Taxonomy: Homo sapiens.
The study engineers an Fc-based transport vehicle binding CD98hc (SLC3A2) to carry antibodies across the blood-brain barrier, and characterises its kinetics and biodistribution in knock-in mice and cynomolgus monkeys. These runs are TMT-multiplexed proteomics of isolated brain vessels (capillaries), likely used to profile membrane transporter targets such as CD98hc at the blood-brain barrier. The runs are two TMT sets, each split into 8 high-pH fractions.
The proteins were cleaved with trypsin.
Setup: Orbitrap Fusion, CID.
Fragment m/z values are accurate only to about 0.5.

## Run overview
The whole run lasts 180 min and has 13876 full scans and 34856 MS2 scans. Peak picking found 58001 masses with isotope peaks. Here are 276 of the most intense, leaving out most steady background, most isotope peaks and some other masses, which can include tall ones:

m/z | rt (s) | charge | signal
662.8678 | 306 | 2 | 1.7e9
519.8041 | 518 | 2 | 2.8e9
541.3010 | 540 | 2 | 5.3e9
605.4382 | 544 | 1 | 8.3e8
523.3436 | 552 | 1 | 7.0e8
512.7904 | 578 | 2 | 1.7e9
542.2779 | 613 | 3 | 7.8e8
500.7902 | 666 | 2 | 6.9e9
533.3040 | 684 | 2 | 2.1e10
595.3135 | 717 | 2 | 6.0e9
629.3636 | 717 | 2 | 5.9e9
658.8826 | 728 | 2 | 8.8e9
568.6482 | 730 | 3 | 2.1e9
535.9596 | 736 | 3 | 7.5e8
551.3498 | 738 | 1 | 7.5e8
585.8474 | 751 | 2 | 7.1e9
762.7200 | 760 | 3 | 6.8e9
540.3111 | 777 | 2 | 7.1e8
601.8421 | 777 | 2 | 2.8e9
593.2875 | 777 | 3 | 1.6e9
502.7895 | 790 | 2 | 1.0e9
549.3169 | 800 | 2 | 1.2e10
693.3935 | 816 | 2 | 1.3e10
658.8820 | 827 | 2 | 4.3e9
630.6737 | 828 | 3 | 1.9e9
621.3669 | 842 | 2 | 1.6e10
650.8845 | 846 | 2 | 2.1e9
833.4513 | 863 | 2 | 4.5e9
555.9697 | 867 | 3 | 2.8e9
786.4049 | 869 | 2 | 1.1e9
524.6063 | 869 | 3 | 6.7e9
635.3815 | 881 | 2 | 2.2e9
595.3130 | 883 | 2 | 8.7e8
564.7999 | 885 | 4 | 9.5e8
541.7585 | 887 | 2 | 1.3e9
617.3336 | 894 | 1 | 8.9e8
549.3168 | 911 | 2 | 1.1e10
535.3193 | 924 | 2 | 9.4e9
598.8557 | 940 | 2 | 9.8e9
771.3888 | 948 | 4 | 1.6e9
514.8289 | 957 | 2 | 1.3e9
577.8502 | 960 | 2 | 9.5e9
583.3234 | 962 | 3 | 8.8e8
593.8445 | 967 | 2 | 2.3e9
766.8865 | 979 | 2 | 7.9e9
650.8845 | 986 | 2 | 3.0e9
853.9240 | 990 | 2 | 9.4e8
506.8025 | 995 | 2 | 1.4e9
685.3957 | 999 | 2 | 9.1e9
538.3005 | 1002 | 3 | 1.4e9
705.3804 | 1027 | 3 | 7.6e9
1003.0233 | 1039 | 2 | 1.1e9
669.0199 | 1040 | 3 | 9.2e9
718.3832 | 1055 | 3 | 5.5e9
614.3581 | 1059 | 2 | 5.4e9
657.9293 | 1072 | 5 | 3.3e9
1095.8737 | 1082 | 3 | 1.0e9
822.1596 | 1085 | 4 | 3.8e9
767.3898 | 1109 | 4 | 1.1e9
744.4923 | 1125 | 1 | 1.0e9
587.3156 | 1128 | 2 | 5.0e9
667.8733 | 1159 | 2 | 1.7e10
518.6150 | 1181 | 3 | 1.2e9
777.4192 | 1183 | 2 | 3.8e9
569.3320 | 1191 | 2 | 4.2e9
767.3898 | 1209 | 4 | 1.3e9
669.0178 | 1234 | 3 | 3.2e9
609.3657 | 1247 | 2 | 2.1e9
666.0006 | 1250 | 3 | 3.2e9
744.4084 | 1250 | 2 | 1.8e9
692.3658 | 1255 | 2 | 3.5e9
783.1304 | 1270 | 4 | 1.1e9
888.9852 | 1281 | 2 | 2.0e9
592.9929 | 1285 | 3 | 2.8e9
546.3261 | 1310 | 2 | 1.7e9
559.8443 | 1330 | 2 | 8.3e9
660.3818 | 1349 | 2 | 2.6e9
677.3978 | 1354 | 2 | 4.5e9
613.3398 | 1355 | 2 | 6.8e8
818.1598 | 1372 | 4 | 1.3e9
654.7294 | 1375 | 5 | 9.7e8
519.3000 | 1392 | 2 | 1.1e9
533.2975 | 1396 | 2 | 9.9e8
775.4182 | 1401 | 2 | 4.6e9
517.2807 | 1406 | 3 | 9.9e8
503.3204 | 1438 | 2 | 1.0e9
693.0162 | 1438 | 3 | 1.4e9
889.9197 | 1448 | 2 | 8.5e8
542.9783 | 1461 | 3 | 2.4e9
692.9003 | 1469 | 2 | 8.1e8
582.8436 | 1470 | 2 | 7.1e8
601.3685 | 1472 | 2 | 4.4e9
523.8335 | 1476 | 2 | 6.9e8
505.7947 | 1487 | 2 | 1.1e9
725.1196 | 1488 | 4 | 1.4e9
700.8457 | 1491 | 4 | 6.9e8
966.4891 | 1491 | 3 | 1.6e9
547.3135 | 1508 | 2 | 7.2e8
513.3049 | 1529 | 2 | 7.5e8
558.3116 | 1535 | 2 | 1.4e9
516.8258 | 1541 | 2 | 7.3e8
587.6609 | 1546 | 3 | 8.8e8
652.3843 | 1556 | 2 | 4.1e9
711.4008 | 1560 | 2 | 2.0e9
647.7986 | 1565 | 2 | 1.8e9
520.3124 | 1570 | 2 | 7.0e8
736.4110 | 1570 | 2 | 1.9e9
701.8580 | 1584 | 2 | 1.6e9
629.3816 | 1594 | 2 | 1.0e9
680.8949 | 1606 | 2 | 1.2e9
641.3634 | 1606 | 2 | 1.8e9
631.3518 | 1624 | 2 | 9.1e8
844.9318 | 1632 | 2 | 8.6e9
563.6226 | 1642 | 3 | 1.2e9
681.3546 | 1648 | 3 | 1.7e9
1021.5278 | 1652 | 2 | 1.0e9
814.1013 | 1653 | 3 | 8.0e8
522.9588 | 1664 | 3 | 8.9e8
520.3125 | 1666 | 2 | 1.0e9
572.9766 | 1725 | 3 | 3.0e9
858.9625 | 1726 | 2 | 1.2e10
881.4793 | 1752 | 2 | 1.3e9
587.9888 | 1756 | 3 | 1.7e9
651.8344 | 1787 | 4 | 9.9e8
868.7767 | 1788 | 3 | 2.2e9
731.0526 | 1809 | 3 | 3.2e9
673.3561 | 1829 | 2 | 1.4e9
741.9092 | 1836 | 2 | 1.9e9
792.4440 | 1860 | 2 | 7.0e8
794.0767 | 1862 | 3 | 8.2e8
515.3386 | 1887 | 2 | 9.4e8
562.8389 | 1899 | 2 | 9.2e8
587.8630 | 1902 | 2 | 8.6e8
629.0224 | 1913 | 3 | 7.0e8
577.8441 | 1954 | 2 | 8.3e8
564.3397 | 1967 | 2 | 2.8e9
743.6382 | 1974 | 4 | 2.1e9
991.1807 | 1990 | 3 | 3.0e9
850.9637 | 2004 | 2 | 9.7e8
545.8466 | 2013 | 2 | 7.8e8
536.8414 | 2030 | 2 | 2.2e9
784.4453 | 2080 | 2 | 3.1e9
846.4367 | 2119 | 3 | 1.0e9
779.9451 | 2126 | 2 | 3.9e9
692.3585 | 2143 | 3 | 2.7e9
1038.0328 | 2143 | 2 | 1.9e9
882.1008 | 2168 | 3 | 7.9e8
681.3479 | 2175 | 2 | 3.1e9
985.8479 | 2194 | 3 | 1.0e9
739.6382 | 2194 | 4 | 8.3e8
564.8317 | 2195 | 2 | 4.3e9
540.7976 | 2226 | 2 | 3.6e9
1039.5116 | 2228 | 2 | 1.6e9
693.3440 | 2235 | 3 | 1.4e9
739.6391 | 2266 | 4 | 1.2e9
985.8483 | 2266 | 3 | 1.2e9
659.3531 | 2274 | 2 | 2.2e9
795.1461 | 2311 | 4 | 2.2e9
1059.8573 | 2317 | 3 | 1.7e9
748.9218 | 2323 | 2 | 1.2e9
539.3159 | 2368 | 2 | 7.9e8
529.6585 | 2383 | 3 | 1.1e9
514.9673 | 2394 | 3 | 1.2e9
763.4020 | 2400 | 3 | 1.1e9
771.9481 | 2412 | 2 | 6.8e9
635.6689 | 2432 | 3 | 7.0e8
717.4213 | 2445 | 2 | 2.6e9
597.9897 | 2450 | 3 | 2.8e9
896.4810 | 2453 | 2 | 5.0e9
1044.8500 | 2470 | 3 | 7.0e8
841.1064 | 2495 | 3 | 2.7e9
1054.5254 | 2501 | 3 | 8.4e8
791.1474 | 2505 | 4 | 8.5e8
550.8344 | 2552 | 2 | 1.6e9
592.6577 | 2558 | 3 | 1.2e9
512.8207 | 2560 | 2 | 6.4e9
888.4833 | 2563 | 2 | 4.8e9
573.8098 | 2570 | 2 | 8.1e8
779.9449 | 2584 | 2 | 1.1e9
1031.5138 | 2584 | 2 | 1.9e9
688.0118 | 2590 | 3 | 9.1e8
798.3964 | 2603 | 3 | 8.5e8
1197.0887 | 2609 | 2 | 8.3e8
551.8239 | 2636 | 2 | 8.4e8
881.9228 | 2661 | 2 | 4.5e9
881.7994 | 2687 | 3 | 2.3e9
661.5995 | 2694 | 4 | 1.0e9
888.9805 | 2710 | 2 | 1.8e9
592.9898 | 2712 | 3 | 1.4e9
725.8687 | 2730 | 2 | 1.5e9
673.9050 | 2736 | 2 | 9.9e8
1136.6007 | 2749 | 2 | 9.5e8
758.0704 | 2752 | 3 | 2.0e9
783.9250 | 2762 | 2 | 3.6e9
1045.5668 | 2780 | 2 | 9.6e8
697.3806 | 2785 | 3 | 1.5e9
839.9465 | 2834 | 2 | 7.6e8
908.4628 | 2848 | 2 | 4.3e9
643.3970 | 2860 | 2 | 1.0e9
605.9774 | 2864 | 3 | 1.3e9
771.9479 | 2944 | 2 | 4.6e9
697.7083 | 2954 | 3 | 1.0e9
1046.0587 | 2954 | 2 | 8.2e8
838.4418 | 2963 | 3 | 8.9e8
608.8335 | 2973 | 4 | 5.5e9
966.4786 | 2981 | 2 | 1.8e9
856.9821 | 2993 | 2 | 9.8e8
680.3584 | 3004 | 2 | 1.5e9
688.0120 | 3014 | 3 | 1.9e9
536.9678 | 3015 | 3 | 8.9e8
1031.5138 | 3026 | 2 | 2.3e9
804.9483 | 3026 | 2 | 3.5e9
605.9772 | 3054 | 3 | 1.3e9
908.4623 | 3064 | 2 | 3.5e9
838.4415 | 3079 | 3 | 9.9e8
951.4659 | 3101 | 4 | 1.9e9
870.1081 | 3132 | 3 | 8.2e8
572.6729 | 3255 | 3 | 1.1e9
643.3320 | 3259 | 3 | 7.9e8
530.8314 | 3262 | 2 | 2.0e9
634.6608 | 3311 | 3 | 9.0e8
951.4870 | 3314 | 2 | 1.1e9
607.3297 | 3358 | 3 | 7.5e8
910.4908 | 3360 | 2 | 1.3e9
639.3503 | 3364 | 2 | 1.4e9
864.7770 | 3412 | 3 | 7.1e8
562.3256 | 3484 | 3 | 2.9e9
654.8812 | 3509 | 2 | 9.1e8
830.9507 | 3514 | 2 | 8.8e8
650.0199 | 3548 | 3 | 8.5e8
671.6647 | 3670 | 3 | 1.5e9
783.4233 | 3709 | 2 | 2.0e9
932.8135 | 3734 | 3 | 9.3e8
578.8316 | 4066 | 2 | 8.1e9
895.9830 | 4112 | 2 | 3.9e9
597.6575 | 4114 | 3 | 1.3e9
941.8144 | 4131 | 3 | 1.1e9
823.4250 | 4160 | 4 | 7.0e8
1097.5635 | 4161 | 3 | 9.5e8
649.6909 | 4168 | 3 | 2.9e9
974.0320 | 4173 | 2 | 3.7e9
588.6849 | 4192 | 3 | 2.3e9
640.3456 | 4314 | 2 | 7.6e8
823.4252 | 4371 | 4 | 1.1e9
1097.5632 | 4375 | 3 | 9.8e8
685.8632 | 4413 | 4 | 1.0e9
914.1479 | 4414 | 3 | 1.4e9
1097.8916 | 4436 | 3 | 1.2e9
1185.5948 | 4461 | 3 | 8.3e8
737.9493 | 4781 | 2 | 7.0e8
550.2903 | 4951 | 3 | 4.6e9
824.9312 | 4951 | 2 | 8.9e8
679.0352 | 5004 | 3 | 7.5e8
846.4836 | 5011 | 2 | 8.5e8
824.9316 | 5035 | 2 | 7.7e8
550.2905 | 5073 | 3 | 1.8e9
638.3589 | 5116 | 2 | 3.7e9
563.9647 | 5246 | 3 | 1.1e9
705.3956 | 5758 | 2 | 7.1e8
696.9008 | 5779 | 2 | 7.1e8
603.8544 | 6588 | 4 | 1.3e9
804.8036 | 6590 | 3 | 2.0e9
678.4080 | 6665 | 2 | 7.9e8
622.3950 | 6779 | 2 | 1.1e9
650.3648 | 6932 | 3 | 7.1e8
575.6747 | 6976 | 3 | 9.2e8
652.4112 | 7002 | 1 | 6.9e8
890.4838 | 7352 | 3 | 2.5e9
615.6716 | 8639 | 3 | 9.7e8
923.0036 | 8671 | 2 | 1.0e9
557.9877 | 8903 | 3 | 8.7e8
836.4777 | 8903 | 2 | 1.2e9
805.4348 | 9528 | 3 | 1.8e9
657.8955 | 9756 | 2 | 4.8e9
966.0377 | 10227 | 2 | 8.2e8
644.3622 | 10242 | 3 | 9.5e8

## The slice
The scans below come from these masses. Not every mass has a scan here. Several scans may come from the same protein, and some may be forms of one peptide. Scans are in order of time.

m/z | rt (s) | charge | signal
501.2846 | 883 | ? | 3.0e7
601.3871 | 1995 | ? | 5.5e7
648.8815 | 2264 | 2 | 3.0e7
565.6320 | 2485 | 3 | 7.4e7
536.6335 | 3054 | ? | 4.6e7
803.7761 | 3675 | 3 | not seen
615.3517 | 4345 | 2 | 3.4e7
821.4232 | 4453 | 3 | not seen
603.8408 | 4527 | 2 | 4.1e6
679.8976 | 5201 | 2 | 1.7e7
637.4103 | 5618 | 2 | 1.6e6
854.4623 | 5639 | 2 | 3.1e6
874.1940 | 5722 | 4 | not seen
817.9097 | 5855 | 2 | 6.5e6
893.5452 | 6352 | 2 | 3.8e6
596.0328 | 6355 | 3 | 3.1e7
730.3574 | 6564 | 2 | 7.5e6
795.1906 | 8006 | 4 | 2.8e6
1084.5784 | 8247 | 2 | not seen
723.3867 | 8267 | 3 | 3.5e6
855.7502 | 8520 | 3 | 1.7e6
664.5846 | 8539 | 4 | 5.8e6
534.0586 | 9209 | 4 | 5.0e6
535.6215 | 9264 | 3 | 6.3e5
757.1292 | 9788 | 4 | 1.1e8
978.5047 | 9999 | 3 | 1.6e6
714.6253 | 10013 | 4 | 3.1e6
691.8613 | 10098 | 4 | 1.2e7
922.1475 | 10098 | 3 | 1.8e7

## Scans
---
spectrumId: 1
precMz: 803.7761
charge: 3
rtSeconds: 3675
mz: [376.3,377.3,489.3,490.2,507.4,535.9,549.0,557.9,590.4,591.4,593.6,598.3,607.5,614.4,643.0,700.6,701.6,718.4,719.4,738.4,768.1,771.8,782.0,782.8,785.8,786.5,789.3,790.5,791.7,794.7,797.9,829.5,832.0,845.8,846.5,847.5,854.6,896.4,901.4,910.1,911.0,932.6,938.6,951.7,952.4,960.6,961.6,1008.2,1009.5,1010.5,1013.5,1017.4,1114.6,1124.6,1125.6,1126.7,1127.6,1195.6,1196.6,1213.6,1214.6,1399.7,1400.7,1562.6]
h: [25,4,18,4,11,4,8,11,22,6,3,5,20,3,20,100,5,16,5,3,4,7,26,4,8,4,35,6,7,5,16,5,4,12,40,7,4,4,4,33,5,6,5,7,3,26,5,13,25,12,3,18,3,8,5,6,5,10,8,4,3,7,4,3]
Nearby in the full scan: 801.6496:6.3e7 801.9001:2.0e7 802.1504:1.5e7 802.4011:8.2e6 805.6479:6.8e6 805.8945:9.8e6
Sequence: [+229.1629]-RVEAAQETVADYQQTIK[+229.1629] picked at isotope +1
Conf.: 0.80
Alternatives: [+229.1629]-RVEAAQETVADYQ[+0.9840]QTIK[+229.1629] (0.05)
A deamidated peptide is hard to tell from a heavier isotope of the unmodified one.
From: Dynactin subunit 1 (DCTN1, Q14203)
Assigned peaks for the leading candidate: 376.3 (y1); 377.3 (y1 isotope); 489.3 (y2); 490.2 (y2 isotope); 507.4 (b7^2+); 549.0 (b8-H2O^2+); 557.9 (b8^2+); 590.4 (y3); 591.4 (y3 isotope); 607.5 (b9^2+); 614.4 (b3); 643.0 (b10^2+); 700.6 (b11^2+); 718.4 (y4); 719.4 (y4 isotope); 738.4 (b5-H2O); 782.0 (b12^2+); 829.5 (y5-NH3); 845.8 (b13^2+); 846.5 (y5); 847.5 (y5 isotope); 910.1 (b14^2+); 960.6 (b15^2+); 1008.2 (b16-H2O^2+); 1009.5 (y6); 1010.5 (y6 isotope); 1013.5 (b7); 1017.4 (b16^2+); 1114.6 (b8); 1124.6 (y7); 1125.6 (y7 isotope); 1195.6 (y8); 1196.6 (y8 isotope); 1213.6 (b9); 1214.6 (b9 isotope); 1399.7 (b11); 1400.7 (b11 isotope); 1562.6 (b12)

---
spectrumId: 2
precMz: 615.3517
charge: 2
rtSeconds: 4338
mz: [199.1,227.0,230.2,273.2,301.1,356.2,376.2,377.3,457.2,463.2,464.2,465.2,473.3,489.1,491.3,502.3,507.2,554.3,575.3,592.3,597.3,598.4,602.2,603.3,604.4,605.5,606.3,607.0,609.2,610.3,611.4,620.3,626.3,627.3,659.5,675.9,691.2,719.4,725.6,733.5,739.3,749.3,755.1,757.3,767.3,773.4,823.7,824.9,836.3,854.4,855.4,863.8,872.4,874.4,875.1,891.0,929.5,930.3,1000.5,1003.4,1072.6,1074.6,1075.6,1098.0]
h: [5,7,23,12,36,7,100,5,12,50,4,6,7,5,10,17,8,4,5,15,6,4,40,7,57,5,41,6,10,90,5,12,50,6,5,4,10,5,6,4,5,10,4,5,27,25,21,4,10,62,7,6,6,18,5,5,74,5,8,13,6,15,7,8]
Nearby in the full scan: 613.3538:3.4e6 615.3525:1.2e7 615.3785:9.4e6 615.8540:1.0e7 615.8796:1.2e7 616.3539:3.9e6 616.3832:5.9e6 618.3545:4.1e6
Sequence: [+229.1629]-AVGM[+15.9949]YSK[+229.1629]
Conf.: 0.95
From: Dynein axonemal heavy chain 11 (DNAH11, Q96DT5)
Assigned peaks: 273.2 (a1); 301.1 (b1); 376.2 (y1); 377.3 (y1 isotope); 457.2 (b3); 463.2 (y2); 464.2 (y2 isotope); 465.2 (y6^2+); 604.4 (b4); 605.5 (b4 isotope); 606.3 (prec-H2O^2+); 609.2 (y3-NH3); 626.3 (y3); 627.3 (y3 isotope); 749.3 (b5-H2O); 767.3 (b5); 773.4 (y4); 836.3 (b6-H2O); 854.4 (b6); 855.4 (b6 isotope); 929.5 (y6); 930.3 (y6 isotope)

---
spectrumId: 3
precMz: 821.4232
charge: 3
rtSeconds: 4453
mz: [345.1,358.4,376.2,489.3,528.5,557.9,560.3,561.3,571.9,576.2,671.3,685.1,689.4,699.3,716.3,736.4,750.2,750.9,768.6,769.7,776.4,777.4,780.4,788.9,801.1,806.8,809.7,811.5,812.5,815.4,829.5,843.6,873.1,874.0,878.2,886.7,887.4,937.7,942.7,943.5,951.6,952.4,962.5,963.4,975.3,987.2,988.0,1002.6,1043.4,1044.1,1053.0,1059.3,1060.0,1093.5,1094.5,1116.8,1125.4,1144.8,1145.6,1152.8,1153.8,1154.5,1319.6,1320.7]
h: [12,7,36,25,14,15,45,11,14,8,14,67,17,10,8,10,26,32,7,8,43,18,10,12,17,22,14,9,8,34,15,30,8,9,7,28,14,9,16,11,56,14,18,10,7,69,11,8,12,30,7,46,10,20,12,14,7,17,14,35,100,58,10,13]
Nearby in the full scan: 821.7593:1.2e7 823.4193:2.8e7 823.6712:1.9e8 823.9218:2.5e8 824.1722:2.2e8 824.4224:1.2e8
Sequence: [+229.1629]-DNTRPGANSPEMWSEAIK[+229.1629] picked at isotope +1
Conf.: 0.85
From: ATP-dependent RNA helicase DDX1 (DDX1, Q92499)
Assigned peaks: 345.1 (b1); 376.2 (y1); 489.3 (y2); 528.5 (b8^2+); 560.3 (y3); 561.3 (y3 isotope); 571.9 (b9^2+); 685.1 (b11^2+); 689.4 (y4); 699.3 (b4-NH3); 716.3 (b4); 750.2 (b12^2+); 776.4 (y5); 777.4 (y5 isotope); 815.4 (prec-H2O^3+); 843.6 (b13^2+); 951.6 (y15^2+ or b15^2+); 962.5 (y6); 963.4 (y6 isotope); 987.2 (b16^2+); 1043.4 (b17^2+); 1059.3 (y17^2+); 1093.5 (y7); 1094.5 (y7 isotope); 1125.4 (b9-NH3); 1319.6 (y9)

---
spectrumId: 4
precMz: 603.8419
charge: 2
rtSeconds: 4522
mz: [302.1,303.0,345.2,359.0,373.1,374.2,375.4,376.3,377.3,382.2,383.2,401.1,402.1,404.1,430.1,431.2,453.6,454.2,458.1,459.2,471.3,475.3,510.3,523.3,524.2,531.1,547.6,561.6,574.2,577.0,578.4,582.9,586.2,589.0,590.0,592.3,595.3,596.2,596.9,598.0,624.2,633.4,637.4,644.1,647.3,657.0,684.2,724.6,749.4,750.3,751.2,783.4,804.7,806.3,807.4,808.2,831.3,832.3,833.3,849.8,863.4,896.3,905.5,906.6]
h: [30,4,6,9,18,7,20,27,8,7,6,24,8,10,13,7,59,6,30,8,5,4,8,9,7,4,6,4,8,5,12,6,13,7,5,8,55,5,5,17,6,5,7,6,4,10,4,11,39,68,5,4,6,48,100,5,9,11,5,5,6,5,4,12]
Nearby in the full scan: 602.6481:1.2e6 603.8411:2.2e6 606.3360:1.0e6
Sequence: MGIVGPEFK[+229.1629]
Conf.: 0.95
From: Plectin (PLEC, Q15149)
Assigned peaks: 302.1 (b3); 375.4 (y4^2+); 376.3 (y1); 377.3 (y1 isotope); 401.1 (b4); 402.1 (b4 isotope); 453.6 (y6^2+); 458.1 (b5); 459.2 (b5 isotope); 523.3 (y2); 684.2 (b7); 749.4 (y4); 806.3 (y5); 831.3 (b8); 905.5 (y6)

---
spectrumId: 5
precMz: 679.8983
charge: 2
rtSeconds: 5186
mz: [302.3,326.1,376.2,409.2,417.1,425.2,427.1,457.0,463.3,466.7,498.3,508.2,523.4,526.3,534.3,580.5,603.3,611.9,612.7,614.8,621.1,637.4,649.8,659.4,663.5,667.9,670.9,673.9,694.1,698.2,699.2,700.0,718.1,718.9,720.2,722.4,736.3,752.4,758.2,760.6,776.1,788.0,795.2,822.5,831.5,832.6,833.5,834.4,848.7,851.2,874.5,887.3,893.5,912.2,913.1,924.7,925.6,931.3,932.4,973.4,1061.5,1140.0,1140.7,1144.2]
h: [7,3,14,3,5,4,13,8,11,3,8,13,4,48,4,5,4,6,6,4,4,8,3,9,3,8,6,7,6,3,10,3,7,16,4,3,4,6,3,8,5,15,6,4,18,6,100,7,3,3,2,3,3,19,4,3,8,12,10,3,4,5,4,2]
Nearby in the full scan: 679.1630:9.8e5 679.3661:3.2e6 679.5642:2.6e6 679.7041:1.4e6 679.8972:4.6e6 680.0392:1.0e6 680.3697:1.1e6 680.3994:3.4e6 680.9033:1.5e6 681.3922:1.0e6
Sequence: TPVEVPVGGFK[+229.1629]
Conf.: 0.99
From: Plectin (PLEC, Q15149)
Assigned peaks: 376.2 (y1); 409.2 (b4-H2O); 427.1 (b4); 466.7 (y7^2+); 498.3 (a5); 508.2 (b5-H2O); 523.4 (y2); 526.3 (b5); 580.5 (y3); 637.4 (y4); 722.4 (b7); 736.3 (y5); 833.5 (y6); 834.4 (y6 isotope); 1061.5 (y8)

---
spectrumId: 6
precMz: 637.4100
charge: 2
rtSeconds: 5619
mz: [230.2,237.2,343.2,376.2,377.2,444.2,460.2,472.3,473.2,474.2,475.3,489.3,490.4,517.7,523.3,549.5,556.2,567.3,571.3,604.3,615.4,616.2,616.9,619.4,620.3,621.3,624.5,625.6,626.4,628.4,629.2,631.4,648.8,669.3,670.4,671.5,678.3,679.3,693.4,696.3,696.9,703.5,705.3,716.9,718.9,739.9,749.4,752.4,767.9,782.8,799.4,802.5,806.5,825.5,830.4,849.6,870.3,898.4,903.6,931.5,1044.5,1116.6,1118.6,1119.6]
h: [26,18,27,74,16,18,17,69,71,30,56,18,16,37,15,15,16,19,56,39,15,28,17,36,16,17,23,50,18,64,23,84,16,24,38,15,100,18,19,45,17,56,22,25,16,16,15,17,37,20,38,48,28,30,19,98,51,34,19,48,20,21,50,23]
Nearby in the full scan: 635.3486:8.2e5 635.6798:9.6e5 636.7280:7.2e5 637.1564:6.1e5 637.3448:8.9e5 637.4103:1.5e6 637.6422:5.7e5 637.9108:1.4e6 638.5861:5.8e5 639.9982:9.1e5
Sequence: [+229.1629]-LEVVEVK[+229.1629]
Conf.: 0.99
From: Receptor-type tyrosine-protein phosphatase mu (PTPRM, P28827)
Assigned peaks: 343.2 (b1); 376.2 (y1); 377.2 (y1 isotope); 444.2 (a2); 472.3 (b2); 475.3 (y2); 571.3 (b3); 604.3 (y3); 628.4 (prec-H2O^2+); 670.4 (b4); 671.5 (b4 isotope); 703.5 (y4); 799.4 (b5); 802.5 (y5); 898.4 (b6); 931.5 (y6)

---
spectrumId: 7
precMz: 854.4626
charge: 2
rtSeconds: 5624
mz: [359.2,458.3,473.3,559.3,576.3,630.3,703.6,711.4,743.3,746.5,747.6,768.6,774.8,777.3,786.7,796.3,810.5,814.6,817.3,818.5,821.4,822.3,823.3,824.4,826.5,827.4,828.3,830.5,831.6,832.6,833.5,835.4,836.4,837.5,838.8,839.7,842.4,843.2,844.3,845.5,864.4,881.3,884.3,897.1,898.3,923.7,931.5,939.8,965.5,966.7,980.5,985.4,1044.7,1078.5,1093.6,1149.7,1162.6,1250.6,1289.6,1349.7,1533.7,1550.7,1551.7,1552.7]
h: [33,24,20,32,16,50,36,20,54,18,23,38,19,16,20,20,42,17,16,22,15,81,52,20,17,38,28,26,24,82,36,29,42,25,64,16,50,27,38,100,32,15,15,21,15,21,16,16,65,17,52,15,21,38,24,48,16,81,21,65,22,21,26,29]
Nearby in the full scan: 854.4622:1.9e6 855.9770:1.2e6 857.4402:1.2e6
Sequence: [+229.1629]-EVTALTSQTEMLR
Conf.: 0.99
From: CAP-Gly domain-containing linker protein 2 (CLIP2, Q9UDT6)
Assigned peaks: 359.2 (b1); 458.3 (b2); 559.3 (b3); 630.3 (b4); 743.3 (b5); 777.3 (y6); 826.5 (b6-H2O); 844.3 (b6); 845.5 (prec-H2O^2+); 864.4 (y7); 931.5 (b7); 965.5 (y8); 966.7 (y8 isotope); 1078.5 (y9); 1149.7 (y10); 1250.6 (y11); 1289.6 (b10); 1349.7 (y12); 1533.7 (b12)

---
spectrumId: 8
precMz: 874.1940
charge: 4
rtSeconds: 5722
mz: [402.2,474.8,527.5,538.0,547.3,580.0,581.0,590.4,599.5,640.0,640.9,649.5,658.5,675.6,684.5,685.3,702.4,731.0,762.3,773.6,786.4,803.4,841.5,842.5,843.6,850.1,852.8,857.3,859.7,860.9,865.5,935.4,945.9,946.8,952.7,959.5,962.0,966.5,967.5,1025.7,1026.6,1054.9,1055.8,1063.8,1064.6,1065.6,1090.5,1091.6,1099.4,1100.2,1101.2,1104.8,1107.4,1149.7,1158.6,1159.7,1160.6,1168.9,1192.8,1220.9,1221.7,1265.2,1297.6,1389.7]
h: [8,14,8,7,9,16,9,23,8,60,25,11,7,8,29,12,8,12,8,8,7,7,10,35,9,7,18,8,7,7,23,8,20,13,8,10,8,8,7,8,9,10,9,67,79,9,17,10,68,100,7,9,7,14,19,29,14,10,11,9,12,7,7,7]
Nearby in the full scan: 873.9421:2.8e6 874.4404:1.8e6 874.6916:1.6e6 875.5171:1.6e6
Sequence: [+229.1629]-ISNSATYSGSVAPANSALGQTQPSDQDTLVQR picked at isotope +1
Conf.: 0.65
Alternatives: [+229.1629]-ISNSATYSGSVAPAN[+0.9840]SALGQTQPSDQDTLVQR (0.15)
A deamidated peptide is hard to tell from a heavier isotope of the unmodified one.
From: PDZ and LIM domain protein 5 (PDLIM5, Q96HC4), if the peptide is right
Assigned peaks for the leading candidate: 580.0 (y10^2+); 684.5 (b5-H2O or b12^2+); 702.4 (b5); 786.4 (b6-NH3); 803.4 (b6); 841.5 (y7-H2O); 966.5 (b7); 1063.8 (y20^2+); 1099.4 (y21^2+); 1158.6 (y10); 1220.9 (y24^2+)

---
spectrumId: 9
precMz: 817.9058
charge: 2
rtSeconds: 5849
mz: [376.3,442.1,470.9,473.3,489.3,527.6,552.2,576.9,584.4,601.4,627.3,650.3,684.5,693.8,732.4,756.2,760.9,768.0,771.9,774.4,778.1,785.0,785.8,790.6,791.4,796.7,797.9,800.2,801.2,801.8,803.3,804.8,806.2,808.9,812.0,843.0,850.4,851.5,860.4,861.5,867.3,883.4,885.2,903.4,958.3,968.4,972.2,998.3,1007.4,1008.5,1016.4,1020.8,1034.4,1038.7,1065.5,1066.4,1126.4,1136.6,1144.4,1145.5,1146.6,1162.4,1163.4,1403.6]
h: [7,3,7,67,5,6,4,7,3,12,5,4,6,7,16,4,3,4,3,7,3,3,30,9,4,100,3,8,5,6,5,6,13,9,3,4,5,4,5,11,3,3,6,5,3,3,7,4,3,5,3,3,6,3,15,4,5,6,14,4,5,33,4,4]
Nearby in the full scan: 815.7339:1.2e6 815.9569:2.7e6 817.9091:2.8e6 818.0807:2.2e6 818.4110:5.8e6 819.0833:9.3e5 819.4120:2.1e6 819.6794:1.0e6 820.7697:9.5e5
Sequence: TFSYAGFEMQPK[+229.1629]
Conf.: 0.99
From: T-complex protein 1 subunit eta (CCT7, Q99832)
Assigned peaks: 376.3 (y1); 473.3 (y2); 552.2 (b5-H2O); 584.4 (y3-NH3); 601.4 (y3); 627.3 (b6); 650.3 (y9^2+); 693.8 (y10^2+); 732.4 (y4); 756.2 (b7-H2O); 774.4 (b7); 808.9 (prec-H2O^2+); 861.5 (y5); 903.4 (b8); 1008.5 (y6); 1016.4 (b9-H2O); 1034.4 (b9); 1065.5 (y7); 1066.4 (y7 isotope); 1136.6 (y8); 1144.4 (b10-H2O); 1162.4 (b10); 1163.4 (b10 isotope)

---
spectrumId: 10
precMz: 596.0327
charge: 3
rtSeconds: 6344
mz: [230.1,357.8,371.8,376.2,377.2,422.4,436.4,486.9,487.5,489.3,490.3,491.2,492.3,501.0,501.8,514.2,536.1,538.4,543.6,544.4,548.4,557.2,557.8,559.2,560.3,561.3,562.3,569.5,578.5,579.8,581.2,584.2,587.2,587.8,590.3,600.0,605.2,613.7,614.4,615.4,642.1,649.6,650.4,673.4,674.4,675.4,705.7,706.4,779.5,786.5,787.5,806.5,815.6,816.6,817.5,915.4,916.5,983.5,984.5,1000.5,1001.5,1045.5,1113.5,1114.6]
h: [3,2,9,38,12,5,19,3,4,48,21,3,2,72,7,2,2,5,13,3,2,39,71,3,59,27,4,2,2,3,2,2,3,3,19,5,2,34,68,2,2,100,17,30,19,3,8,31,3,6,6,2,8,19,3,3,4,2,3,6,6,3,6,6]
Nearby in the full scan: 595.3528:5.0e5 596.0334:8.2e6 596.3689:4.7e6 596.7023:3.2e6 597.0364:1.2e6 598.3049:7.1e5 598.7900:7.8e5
Sequence: [+229.1629]-RQVEEEILALK[+229.1629]
Conf.: 0.99
From: Plectin (PLEC, Q15149)
Assigned peaks: 371.8 (b4^2+); 376.2 (y1); 377.2 (y1 isotope); 436.4 (b5^2+); 489.3 (y2); 490.3 (y2 isotope); 501.0 (b6^2+); 514.2 (b2); 557.2 (b7^2+); 560.3 (y3); 561.3 (y3 isotope); 590.3 (prec-H2O^3+); 613.7 (b8^2+); 649.6 (b9^2+); 673.4 (y4); 706.4 (b10^2+); 786.5 (y5); 983.5 (b6-NH3); 1000.5 (b6); 1113.5 (b7)

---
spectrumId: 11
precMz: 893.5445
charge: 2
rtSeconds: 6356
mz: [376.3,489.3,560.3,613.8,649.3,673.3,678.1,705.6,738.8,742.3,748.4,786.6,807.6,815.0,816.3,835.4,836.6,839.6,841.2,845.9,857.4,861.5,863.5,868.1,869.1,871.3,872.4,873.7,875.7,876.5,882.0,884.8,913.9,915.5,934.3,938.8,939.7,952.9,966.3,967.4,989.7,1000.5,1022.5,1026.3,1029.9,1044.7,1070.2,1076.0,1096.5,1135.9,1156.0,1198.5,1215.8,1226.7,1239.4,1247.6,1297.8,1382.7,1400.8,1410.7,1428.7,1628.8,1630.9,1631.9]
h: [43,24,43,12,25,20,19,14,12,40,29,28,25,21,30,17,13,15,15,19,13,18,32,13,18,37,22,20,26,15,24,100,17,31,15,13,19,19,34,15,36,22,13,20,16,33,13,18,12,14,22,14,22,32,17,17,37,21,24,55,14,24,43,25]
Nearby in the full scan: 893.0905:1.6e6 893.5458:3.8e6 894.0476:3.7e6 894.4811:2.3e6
Same neutral mass as scan 10, in a different charge state and at about the same time. The peaks in common include scan 10's b6, y1, y2, y3, y4 and y5.
Sequence: [+229.1629]-RQVEEEILALK[+229.1629]
Conf.: 0.99
From: Plectin (PLEC, Q15149)
Assigned peaks: 376.3 (y1); 489.3 (y2); 560.3 (y3); 673.3 (y4); 742.3 (b4); 786.6 (y5); 871.3 (b5); 872.4 (b5 isotope); 884.8 (prec-H2O^2+); 915.5 (y6); 1000.5 (b6); 1044.7 (y7); 1096.5 (b7-NH3); 1226.7 (b8); 1297.8 (b9); 1382.7 (y10-H2O or a10); 1400.8 (y10); 1410.7 (b10)

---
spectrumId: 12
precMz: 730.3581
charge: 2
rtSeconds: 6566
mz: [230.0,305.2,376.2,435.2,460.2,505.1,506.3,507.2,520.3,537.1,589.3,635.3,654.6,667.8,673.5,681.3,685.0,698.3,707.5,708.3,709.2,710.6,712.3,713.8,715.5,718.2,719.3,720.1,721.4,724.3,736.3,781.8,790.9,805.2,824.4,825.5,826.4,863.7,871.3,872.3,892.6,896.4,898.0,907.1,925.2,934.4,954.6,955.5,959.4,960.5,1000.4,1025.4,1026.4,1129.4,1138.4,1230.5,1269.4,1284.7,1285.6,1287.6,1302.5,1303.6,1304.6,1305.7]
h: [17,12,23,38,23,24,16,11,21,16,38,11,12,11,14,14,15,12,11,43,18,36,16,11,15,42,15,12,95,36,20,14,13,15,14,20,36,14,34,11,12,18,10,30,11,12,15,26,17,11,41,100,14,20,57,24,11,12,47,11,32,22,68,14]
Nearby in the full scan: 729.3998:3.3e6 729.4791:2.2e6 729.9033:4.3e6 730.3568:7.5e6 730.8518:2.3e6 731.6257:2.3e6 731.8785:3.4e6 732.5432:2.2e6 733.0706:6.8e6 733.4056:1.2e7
Sequence: [+229.1629]-TEEFC[+57.0215]EIFR
Conf.: 0.99
From: CaM kinase-like vesicle-associated protein (CAMKV, Q8NCB2)
Assigned peaks: 435.2 (y3); 460.2 (b2); 589.3 (b3); 718.2 (b4-H2O); 719.3 (b4-H2O isotope); 721.4 (prec-H2O^2+); 724.3 (y5); 736.3 (b4); 871.3 (y6); 872.3 (y6 isotope); 896.4 (b5); 1000.4 (y7); 1025.4 (b6); 1026.4 (b6 isotope); 1129.4 (y8); 1138.4 (b7); 1285.6 (b8)

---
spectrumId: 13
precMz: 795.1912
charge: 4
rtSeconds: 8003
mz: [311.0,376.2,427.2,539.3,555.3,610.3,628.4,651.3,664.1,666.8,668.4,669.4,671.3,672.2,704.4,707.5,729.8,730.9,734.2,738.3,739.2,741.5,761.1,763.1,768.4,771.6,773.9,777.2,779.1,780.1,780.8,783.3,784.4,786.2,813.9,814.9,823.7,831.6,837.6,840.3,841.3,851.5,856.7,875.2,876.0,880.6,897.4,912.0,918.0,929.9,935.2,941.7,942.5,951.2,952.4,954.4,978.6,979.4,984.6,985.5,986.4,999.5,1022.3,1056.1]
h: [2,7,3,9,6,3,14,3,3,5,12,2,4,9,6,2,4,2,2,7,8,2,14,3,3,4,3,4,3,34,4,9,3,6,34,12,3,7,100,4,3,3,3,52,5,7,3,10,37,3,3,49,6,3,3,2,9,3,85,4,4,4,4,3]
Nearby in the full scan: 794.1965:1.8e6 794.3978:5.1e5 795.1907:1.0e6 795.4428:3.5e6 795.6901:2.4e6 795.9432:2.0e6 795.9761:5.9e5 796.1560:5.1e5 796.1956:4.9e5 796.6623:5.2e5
Sequence: LLEAQIATGGIIDPEESHRLPVEVAYK[+229.1629]
Conf.: 0.99
From: Plectin (PLEC, Q15149)
Assigned peaks: 376.2 (y1); 427.2 (b4); 539.3 (y2); 555.3 (b5); 610.3 (y3); 628.4 (y14^3+); 651.3 (b6-NH3); 668.4 (b6); 669.4 (b6 isotope); 761.1 (y18^3+ or b15^2+); 780.1 (y19^3+); 813.9 (y20^3+); 837.6 (y21^3+); 875.2 (y22^3+); 897.4 (b9); 918.0 (y23^3+); 941.7 (y24^3+ or y14^2+); 954.4 (b10); 978.6 (y25-H2O^3+); 984.6 (y25^3+); 999.5 (y15^2+); 1056.1 (y16^2+)

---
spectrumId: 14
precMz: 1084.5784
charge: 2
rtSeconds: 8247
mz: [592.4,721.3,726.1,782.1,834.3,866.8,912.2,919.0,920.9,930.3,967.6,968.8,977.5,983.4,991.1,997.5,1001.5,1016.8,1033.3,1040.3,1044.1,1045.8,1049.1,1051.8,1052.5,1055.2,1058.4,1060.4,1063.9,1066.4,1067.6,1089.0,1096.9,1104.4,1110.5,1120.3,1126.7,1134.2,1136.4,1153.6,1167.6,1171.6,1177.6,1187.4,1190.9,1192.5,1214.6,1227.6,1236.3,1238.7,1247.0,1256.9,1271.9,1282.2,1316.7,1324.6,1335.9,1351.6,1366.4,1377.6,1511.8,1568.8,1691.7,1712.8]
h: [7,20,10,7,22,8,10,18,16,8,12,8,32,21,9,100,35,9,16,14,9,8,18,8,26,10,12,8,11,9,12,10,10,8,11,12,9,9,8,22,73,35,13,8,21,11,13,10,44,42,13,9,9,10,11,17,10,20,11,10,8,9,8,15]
Sequence: TLLQGSGC[+57.0215]LAGIYLEDTK[+229.1629]
Conf.: 0.99
From: Plectin (PLEC, Q15149)
Assigned peaks: 592.4 (y3); 721.3 (y4); 834.3 (y5); 920.9 (y15^2+); 930.3 (b9); 977.5 (y16^2+); 983.4 (b10-H2O); 997.5 (y6); 1001.5 (b10); 1058.4 (b11); 1110.5 (y7); 1153.6 (b12-H2O); 1167.6 (y8); 1171.6 (b12); 1238.7 (y9); 1316.7 (b13-H2O); 1351.6 (y10); 1511.8 (y11); 1568.8 (y12); 1691.7 (b16); 1712.8 (y14)

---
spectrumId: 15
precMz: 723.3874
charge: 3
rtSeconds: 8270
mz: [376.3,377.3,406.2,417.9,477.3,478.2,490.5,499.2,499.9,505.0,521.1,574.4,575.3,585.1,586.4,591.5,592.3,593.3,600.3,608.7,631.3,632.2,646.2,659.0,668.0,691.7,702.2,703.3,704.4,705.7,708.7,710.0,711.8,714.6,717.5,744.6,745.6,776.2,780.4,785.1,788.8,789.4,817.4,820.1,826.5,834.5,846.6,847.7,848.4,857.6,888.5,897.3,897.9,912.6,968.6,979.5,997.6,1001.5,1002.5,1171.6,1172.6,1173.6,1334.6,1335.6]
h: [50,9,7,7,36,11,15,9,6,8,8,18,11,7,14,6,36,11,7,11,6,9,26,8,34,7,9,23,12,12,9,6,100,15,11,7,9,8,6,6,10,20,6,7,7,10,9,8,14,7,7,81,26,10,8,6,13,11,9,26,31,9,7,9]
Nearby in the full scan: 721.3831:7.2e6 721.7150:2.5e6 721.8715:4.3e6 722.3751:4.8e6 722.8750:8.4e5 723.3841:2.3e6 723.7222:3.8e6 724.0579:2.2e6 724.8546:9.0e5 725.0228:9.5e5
The same neutral mass as scan 14, at another charge and at about the same time. Shared peaks include that scan's b10, b12, y3, y5 and y6.
Sequence: TLLQGSGC[+57.0215]LAGIYLEDTK[+229.1629]
Conf.: 0.90
From: Plectin (PLEC, Q15149)
Assigned peaks: 376.3 (y1); 377.3 (y1 isotope); 417.9 (y5^2+); 477.3 (y2); 478.2 (y2 isotope); 574.4 (y3-H2O); 586.4 (b12^2+); 592.3 (y3); 593.3 (y3 isotope); 600.3 (b6); 659.0 (b13-H2O^2+); 668.0 (b13^2+); 703.3 (y4-H2O); 704.4 (y4-H2O isotope); 717.5 (prec-H2O^3+); 785.1 (y12^2+); 788.8 (b15^2+); 834.5 (y5); 846.6 (b16^2+); 897.3 (b17^2+); 968.6 (y16-H2O^2+); 979.5 (y6-H2O); 997.6 (y6); 1001.5 (b10); 1171.6 (b12); 1334.6 (b13)

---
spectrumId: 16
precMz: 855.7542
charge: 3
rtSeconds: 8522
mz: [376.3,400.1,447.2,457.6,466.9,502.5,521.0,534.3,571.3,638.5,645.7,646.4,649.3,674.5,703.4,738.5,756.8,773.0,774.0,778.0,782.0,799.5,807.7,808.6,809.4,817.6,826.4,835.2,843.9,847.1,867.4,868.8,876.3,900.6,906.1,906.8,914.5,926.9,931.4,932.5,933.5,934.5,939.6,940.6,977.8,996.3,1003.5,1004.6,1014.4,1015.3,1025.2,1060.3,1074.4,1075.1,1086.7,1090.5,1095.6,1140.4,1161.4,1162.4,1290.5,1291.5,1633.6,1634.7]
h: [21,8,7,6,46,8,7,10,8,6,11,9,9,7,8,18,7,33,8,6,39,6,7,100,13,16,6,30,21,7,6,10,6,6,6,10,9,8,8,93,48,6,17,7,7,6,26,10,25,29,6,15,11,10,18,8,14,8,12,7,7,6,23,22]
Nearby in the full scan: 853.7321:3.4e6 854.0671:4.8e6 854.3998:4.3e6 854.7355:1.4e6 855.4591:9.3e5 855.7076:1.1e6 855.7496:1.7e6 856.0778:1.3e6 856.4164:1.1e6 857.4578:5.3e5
Sequence: [+229.1629]-EEYESFFEGQSAPWDSAK[+229.1629]
Conf.: 0.90
From: Receptor-type tyrosine-protein phosphatase mu (PTPRM, P28827)
Assigned peaks: 376.3 (y1); 447.2 (y2); 466.9 (y6^2+); 502.5 (y7^2+); 534.3 (y3); 638.5 (y10^2+); 645.7 (b8^2+); 649.3 (y4); 674.5 (b9^2+); 738.5 (b10^2+); 773.0 (b11-H2O^2+); 782.0 (b11^2+); 808.6 (b12-H2O^2+); 817.6 (b12^2+); 867.4 (b5); 914.5 (y6-H2O); 932.5 (y6); 933.5 (y6 isotope); 996.3 (b6-H2O); 1003.5 (y7); 1004.6 (y7 isotope); 1014.4 (b6); 1060.3 (b16^2+); 1086.7 (b17-H2O^2+); 1090.5 (y8); 1095.6 (b17^2+); 1161.4 (b7); 1162.4 (b7 isotope); 1290.5 (b8); 1291.5 (b8 isotope); 1633.6 (b12); 1634.7 (b12 isotope)

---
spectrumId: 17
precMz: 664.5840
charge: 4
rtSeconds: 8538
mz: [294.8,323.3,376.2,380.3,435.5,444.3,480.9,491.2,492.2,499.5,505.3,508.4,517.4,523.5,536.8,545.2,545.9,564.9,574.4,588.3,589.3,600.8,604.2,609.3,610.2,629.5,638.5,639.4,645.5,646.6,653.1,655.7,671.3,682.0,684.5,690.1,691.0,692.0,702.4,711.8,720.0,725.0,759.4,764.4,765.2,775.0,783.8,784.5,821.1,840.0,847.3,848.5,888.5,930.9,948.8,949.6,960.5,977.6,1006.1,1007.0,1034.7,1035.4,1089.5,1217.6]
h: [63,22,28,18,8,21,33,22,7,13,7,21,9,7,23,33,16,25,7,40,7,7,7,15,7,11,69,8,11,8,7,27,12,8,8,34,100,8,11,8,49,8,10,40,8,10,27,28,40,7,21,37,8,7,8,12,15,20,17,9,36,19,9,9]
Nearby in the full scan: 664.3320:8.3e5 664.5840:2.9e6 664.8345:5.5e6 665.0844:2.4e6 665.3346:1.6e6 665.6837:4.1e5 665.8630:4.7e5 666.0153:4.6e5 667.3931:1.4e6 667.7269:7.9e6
Sequence: [+229.1629]-IDC[+57.0215]DNLEQYFIQQGGGPDK[+229.1629]
Conf.: 0.99
From: ATP-dependent RNA helicase DDX1 (DDX1, Q92499)
Assigned peaks: 294.8 (y3^2+); 323.3 (y4^2+); 376.2 (y1); 380.3 (y6^2+); 444.3 (y7^2+); 480.9 (b6^2+); 491.2 (y2); 492.2 (y2 isotope); 508.4 (y8^2+); 545.2 (b7^2+); 564.9 (y9^2+); 588.3 (y3); 589.3 (y3 isotope); 629.5 (y10-H2O^2+); 638.5 (y10^2+); 645.5 (y4); 691.0 (b9^2+); 702.4 (y5); 720.0 (y11^2+); 759.4 (y6); 764.4 (b10^2+); 775.0 (y12-H2O^2+); 783.8 (y12^2+); 821.1 (b11^2+); 847.3 (b5); 848.5 (y13^2+); 948.8 (b13^2+); 960.5 (b6); 977.6 (b14^2+); 1006.1 (b15^2+); 1034.7 (b16^2+); 1089.5 (b7); 1217.6 (b8)

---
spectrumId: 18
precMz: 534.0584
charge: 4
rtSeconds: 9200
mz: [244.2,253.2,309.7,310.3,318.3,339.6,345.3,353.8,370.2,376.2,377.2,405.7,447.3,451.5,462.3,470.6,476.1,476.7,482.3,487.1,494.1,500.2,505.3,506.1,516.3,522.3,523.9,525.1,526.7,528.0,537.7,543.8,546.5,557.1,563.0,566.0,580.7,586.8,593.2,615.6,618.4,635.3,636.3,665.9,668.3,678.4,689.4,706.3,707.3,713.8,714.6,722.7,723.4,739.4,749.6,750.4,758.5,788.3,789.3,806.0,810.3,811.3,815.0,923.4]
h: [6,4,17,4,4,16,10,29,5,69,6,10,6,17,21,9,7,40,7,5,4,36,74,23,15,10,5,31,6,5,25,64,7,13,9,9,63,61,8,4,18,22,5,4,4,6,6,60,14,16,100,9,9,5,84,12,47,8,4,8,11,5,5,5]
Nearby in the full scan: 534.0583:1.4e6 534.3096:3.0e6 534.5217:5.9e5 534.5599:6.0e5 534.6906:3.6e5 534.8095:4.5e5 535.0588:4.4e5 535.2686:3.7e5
Sequence: GHVDILAPTVQELAALEK[+229.1629]
Conf.: 0.99
From: ATP-dependent RNA helicase DDX1 (DDX1, Q92499)
Assigned peaks: 253.2 (y2^2+); 309.7 (y3^2+); 318.3 (b6^2+); 345.3 (y4^2+); 353.8 (b7^2+); 376.2 (y1); 377.2 (y1 isotope); 505.3 (y2); 506.1 (y2 isotope); 522.3 (b5); 566.0 (y8^2+ or b11^2+); 615.6 (y9^2+); 618.4 (y3); 635.3 (b6); 636.3 (b6 isotope); 665.9 (y10^2+); 689.4 (y4); 706.3 (b7); 707.3 (b7 isotope); 714.6 (y11^2+); 723.4 (b14^2+); 749.6 (b15-H2O^2+ or y12^2+); 758.5 (b15^2+); 806.0 (b16-H2O^2+); 815.0 (b16^2+)

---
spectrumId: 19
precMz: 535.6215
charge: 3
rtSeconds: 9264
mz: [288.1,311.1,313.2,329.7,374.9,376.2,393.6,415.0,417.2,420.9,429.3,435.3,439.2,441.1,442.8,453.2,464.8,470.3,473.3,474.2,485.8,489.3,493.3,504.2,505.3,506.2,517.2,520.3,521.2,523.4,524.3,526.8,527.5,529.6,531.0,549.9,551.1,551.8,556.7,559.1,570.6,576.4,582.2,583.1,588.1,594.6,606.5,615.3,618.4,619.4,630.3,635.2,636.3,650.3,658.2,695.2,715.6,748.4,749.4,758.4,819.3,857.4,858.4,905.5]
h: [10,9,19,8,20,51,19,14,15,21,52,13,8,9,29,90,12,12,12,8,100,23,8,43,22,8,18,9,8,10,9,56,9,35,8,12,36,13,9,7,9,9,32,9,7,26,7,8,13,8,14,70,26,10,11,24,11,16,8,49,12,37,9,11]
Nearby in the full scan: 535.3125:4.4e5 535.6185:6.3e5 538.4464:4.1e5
Sequence: [+229.1629]-LDEAQAIMSELR
Conf.: 0.99
From: Protein WWC3 (WWC3, Q9ULE0)
Assigned peaks: 288.1 (y2); 329.7 (b4^2+); 374.9 (y6^2+); 417.2 (y3); 429.3 (b6^2+); 485.8 (b7^2+); 504.2 (y4); 529.6 (prec-H2O^3+); 551.1 (b8^2+); 630.3 (a4); 635.2 (y5); 636.3 (y5 isotope); 748.4 (y6); 749.4 (y6 isotope); 758.4 (a5); 819.3 (y7); 857.4 (b6); 858.4 (b6 isotope)

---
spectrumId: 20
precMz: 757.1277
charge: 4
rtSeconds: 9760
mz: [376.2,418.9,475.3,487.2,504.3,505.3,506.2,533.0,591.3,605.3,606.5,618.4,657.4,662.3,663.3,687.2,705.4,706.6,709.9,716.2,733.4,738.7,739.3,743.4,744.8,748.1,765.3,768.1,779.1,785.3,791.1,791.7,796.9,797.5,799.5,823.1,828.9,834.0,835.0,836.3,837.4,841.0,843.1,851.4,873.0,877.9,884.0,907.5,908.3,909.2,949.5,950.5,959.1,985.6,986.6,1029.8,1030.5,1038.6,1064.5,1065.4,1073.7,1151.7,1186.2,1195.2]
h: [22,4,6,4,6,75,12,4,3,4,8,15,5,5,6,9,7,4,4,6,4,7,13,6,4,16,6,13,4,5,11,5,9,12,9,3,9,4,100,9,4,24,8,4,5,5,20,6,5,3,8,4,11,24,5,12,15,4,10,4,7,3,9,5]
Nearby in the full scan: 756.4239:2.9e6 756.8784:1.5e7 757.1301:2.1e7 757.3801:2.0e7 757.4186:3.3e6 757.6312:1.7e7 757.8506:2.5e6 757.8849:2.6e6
Sequence: [+229.1629]-LC[+57.0215]YVALDFEQEM[+15.9949]ATAASSSSLEK[+229.1629] picked at isotope +1
Conf.: 0.90
From: Actin, cytoplasmic 1 (ACTB, P60709) (or a close relative)
Assigned peaks: 376.2 (y1); 487.2 (y2-H2O); 505.3 (y2); 506.2 (y2 isotope); 605.3 (y10^2+); 606.5 (b8^2+); 618.4 (y3); 705.4 (y4); 706.6 (y4 isotope); 765.3 (b4); 779.1 (y13^2+); 799.5 (b11^2+); 836.3 (b5); 837.4 (b5 isotope); 873.0 (b12^2+); 907.5 (y15^2+); 949.5 (b6); 950.5 (b6 isotope); 959.1 (b14^2+); 985.6 (b15-H2O^2+); 1038.6 (y17^2+); 1064.5 (b7); 1065.4 (b7 isotope)

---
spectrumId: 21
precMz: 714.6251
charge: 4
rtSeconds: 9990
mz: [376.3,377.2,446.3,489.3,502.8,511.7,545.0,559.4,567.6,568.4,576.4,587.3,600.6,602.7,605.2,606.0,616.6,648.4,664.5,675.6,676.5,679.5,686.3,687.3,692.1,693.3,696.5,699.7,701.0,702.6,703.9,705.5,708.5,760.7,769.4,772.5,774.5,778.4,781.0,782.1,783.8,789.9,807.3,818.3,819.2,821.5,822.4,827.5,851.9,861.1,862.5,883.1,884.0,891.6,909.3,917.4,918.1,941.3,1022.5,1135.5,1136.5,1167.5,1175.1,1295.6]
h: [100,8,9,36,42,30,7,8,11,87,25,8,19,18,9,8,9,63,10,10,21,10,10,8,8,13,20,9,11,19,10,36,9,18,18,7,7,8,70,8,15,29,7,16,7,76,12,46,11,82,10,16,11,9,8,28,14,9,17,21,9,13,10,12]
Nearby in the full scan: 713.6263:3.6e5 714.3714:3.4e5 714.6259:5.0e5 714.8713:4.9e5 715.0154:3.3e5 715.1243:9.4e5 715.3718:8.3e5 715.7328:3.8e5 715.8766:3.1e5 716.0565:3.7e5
Sequence: [+229.1629]-ETTFNSLLC[+57.0215]PSGGEVSEELSLK[+229.1629]
Conf.: 0.98
From: Alpha-2-macroglobulin (A2M, P01023)
Assigned peaks: 376.3 (y1); 377.2 (y1 isotope); 489.3 (y2); 568.4 (b8^2+); 576.4 (y3); 648.4 (b9^2+); 781.0 (y13^2+); 851.9 (y14-H2O^2+); 861.1 (y14^2+); 909.3 (b6); 917.4 (y15^2+); 1022.5 (b7); 1135.5 (b8); 1136.5 (b8 isotope); 1175.1 (b20-H2O^2+); 1295.6 (b9)

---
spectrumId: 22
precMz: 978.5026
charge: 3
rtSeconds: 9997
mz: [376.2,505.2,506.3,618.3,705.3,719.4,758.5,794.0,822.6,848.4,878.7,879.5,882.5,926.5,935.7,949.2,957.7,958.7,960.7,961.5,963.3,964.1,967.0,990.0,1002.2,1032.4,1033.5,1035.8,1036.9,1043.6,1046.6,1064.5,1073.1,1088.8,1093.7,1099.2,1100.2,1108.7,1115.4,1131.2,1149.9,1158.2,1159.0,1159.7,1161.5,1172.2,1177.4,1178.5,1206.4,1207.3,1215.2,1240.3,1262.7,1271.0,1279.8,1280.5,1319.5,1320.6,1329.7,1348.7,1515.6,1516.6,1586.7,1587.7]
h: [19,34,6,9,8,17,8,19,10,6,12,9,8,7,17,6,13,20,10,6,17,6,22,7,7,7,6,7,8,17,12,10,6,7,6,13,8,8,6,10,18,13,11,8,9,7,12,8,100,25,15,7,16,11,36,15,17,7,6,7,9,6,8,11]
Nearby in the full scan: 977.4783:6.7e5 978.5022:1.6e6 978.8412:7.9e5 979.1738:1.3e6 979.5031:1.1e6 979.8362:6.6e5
Sequence: [+229.1629]-SWSDPTEETGPVAGILDTETLEK[+229.1629]
Conf.: 0.99
From: Plectin (PLEC, Q15149)
Assigned peaks: 376.2 (y1); 505.2 (y2); 506.3 (y2 isotope); 618.3 (y3); 705.3 (b4); 719.4 (y4); 758.5 (b12^2+); 794.0 (b13^2+); 822.6 (b14^2+); 848.4 (y5); 926.5 (b16-H2O^2+); 935.7 (b16^2+); 1032.4 (b7); 1033.5 (b7 isotope); 1043.6 (b18^2+); 1046.6 (y7-H2O); 1064.5 (y7); 1099.2 (b19-H2O^2+); 1161.5 (b8); 1206.4 (b21-H2O^2+); 1215.2 (b21^2+); 1262.7 (b9); 1279.8 (b22^2+); 1319.5 (b10); 1320.6 (b10 isotope); 1329.7 (y10-H2O); 1515.6 (b12); 1516.6 (b12 isotope); 1586.7 (b13)

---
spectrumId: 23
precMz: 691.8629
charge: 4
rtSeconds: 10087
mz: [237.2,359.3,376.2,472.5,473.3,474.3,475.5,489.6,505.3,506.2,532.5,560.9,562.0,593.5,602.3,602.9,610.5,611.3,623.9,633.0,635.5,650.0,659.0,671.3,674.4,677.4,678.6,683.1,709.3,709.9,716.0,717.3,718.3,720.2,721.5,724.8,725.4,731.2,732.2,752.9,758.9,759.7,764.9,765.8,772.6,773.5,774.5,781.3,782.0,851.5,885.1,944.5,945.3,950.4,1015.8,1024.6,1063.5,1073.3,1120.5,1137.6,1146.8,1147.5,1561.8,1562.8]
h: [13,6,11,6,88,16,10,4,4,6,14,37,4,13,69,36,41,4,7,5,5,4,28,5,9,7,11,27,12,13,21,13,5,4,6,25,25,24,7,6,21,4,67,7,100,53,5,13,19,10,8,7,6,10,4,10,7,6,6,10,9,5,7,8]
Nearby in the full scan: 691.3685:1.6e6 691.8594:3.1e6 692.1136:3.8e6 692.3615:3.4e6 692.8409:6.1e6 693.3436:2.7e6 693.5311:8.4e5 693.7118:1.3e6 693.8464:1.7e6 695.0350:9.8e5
Sequence: [+229.1629]-EEFPFALGVQTLPQTC[+57.0215]DEPK[+229.1629]
Conf.: 0.99
From: Alpha-2-macroglobulin (A2M, P01023)
Assigned peaks: 237.2 (y2^2+); 376.2 (y1); 473.3 (y2); 474.3 (y2 isotope); 532.5 (b7^2+); 560.9 (b8^2+); 602.3 (y3); 610.5 (b9^2+); 635.5 (b3); 659.0 (y9^2+); 674.4 (b10^2+); 709.3 (y10^2+); 716.0 (b11-H2O^2+); 717.3 (y4); 718.3 (y4 isotope); 724.8 (b11^2+); 772.6 (b12-H2O^2+); 781.3 (b12^2+); 851.5 (y13^2+); 885.1 (b14-H2O^2+); 944.5 (b15^2+); 950.4 (b6); 1024.6 (b16^2+); 1063.5 (b7); 1120.5 (b8); 1137.6 (b18-H2O^2+); 1146.8 (b18^2+); 1561.8 (b12); 1562.8 (b12 isotope)

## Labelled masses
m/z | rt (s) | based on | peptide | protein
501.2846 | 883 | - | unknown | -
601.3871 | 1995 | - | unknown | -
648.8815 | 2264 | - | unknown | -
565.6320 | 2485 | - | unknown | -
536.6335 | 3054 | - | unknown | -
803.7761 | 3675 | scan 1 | [+229.1629]-RVEAAQETVADYQQTIK[+229.1629] picked at isotope +1 (uncertain) | DCTN1
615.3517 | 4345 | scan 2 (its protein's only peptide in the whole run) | [+229.1629]-AVGM[+15.9949]YSK[+229.1629] | DNAH11 (rests on one peptide)
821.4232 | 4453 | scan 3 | [+229.1629]-DNTRPGANSPEMWSEAIK[+229.1629] picked at isotope +1 | DDX1
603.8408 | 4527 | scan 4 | MGIVGPEFK[+229.1629] | PLEC
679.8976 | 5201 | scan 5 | TPVEVPVGGFK[+229.1629] | PLEC
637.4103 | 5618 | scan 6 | [+229.1629]-LEVVEVK[+229.1629] | PTPRM
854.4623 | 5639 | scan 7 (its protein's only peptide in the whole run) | [+229.1629]-EVTALTSQTEMLR | CLIP2 (rests on one peptide)
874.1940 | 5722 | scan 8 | [+229.1629]-ISNSATYSGSVAPANSALGQTQPSDQDTLVQR picked at isotope +1 (uncertain) | PDLIM5, if the peptide is right
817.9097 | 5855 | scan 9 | TFSYAGFEMQPK[+229.1629] | CCT7
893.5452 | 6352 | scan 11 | [+229.1629]-RQVEEEILALK[+229.1629] | PLEC
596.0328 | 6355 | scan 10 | [+229.1629]-RQVEEEILALK[+229.1629] | PLEC
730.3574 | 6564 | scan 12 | [+229.1629]-TEEFC[+57.0215]EIFR | CAMKV
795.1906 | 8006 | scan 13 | LLEAQIATGGIIDPEESHRLPVEVAYK[+229.1629] | PLEC
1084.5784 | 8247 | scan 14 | TLLQGSGC[+57.0215]LAGIYLEDTK[+229.1629] | PLEC
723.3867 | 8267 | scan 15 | TLLQGSGC[+57.0215]LAGIYLEDTK[+229.1629] | PLEC
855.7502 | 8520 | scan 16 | [+229.1629]-EEYESFFEGQSAPWDSAK[+229.1629] | PTPRM
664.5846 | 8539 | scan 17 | [+229.1629]-IDC[+57.0215]DNLEQYFIQQGGGPDK[+229.1629] | DDX1
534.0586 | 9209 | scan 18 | GHVDILAPTVQELAALEK[+229.1629] | DDX1
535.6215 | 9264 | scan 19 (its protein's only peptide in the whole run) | [+229.1629]-LDEAQAIMSELR | WWC3 (rests on one peptide)
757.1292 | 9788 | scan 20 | [+229.1629]-LC[+57.0215]YVALDFEQEM[+15.9949]ATAASSSSLEK[+229.1629] picked at isotope +1 | ACTB (or a close relative)
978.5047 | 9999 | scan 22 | [+229.1629]-SWSDPTEETGPVAGILDTETLEK[+229.1629] | PLEC
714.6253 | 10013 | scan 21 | [+229.1629]-ETTFNSLLC[+57.0215]PSGGEVSEELSLK[+229.1629] | A2M
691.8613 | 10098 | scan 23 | [+229.1629]-EEFPFALGVQTLPQTC[+57.0215]DEPK[+229.1629] | A2M
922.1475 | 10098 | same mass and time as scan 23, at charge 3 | [+229.1629]-EEFPFALGVQTLPQTC[+57.0215]DEPK[+229.1629] | A2M

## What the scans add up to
- Scans 3, 17 and 18: 3 peptides of ATP-dependent RNA helicase DDX1 (DDX1, Q92499). These scans cover residues 473-490, 517-535 and 703-720 of its 740 residues.
- Scans 4, 5, 10, 11, 13, 14, 15 and 22: 6 peptides of Plectin (PLEC, Q15149). These scans cover residues 2058-2068, 3374-3384, 3486-3503, 4130-4138, 4179-4205 and 4406-4428 of its 4684 residues.
- Scans 6 and 16: 2 peptides of Receptor-type tyrosine-protein phosphatase mu (PTPRM, P28827). These scans cover residues 386-392 and 902-919 of its 1452 residues.
- Scans 21 and 23: 2 peptides of Alpha-2-macroglobulin (A2M, P01023). These scans cover residues 913-934 and 1337-1356 of its 1474 residues.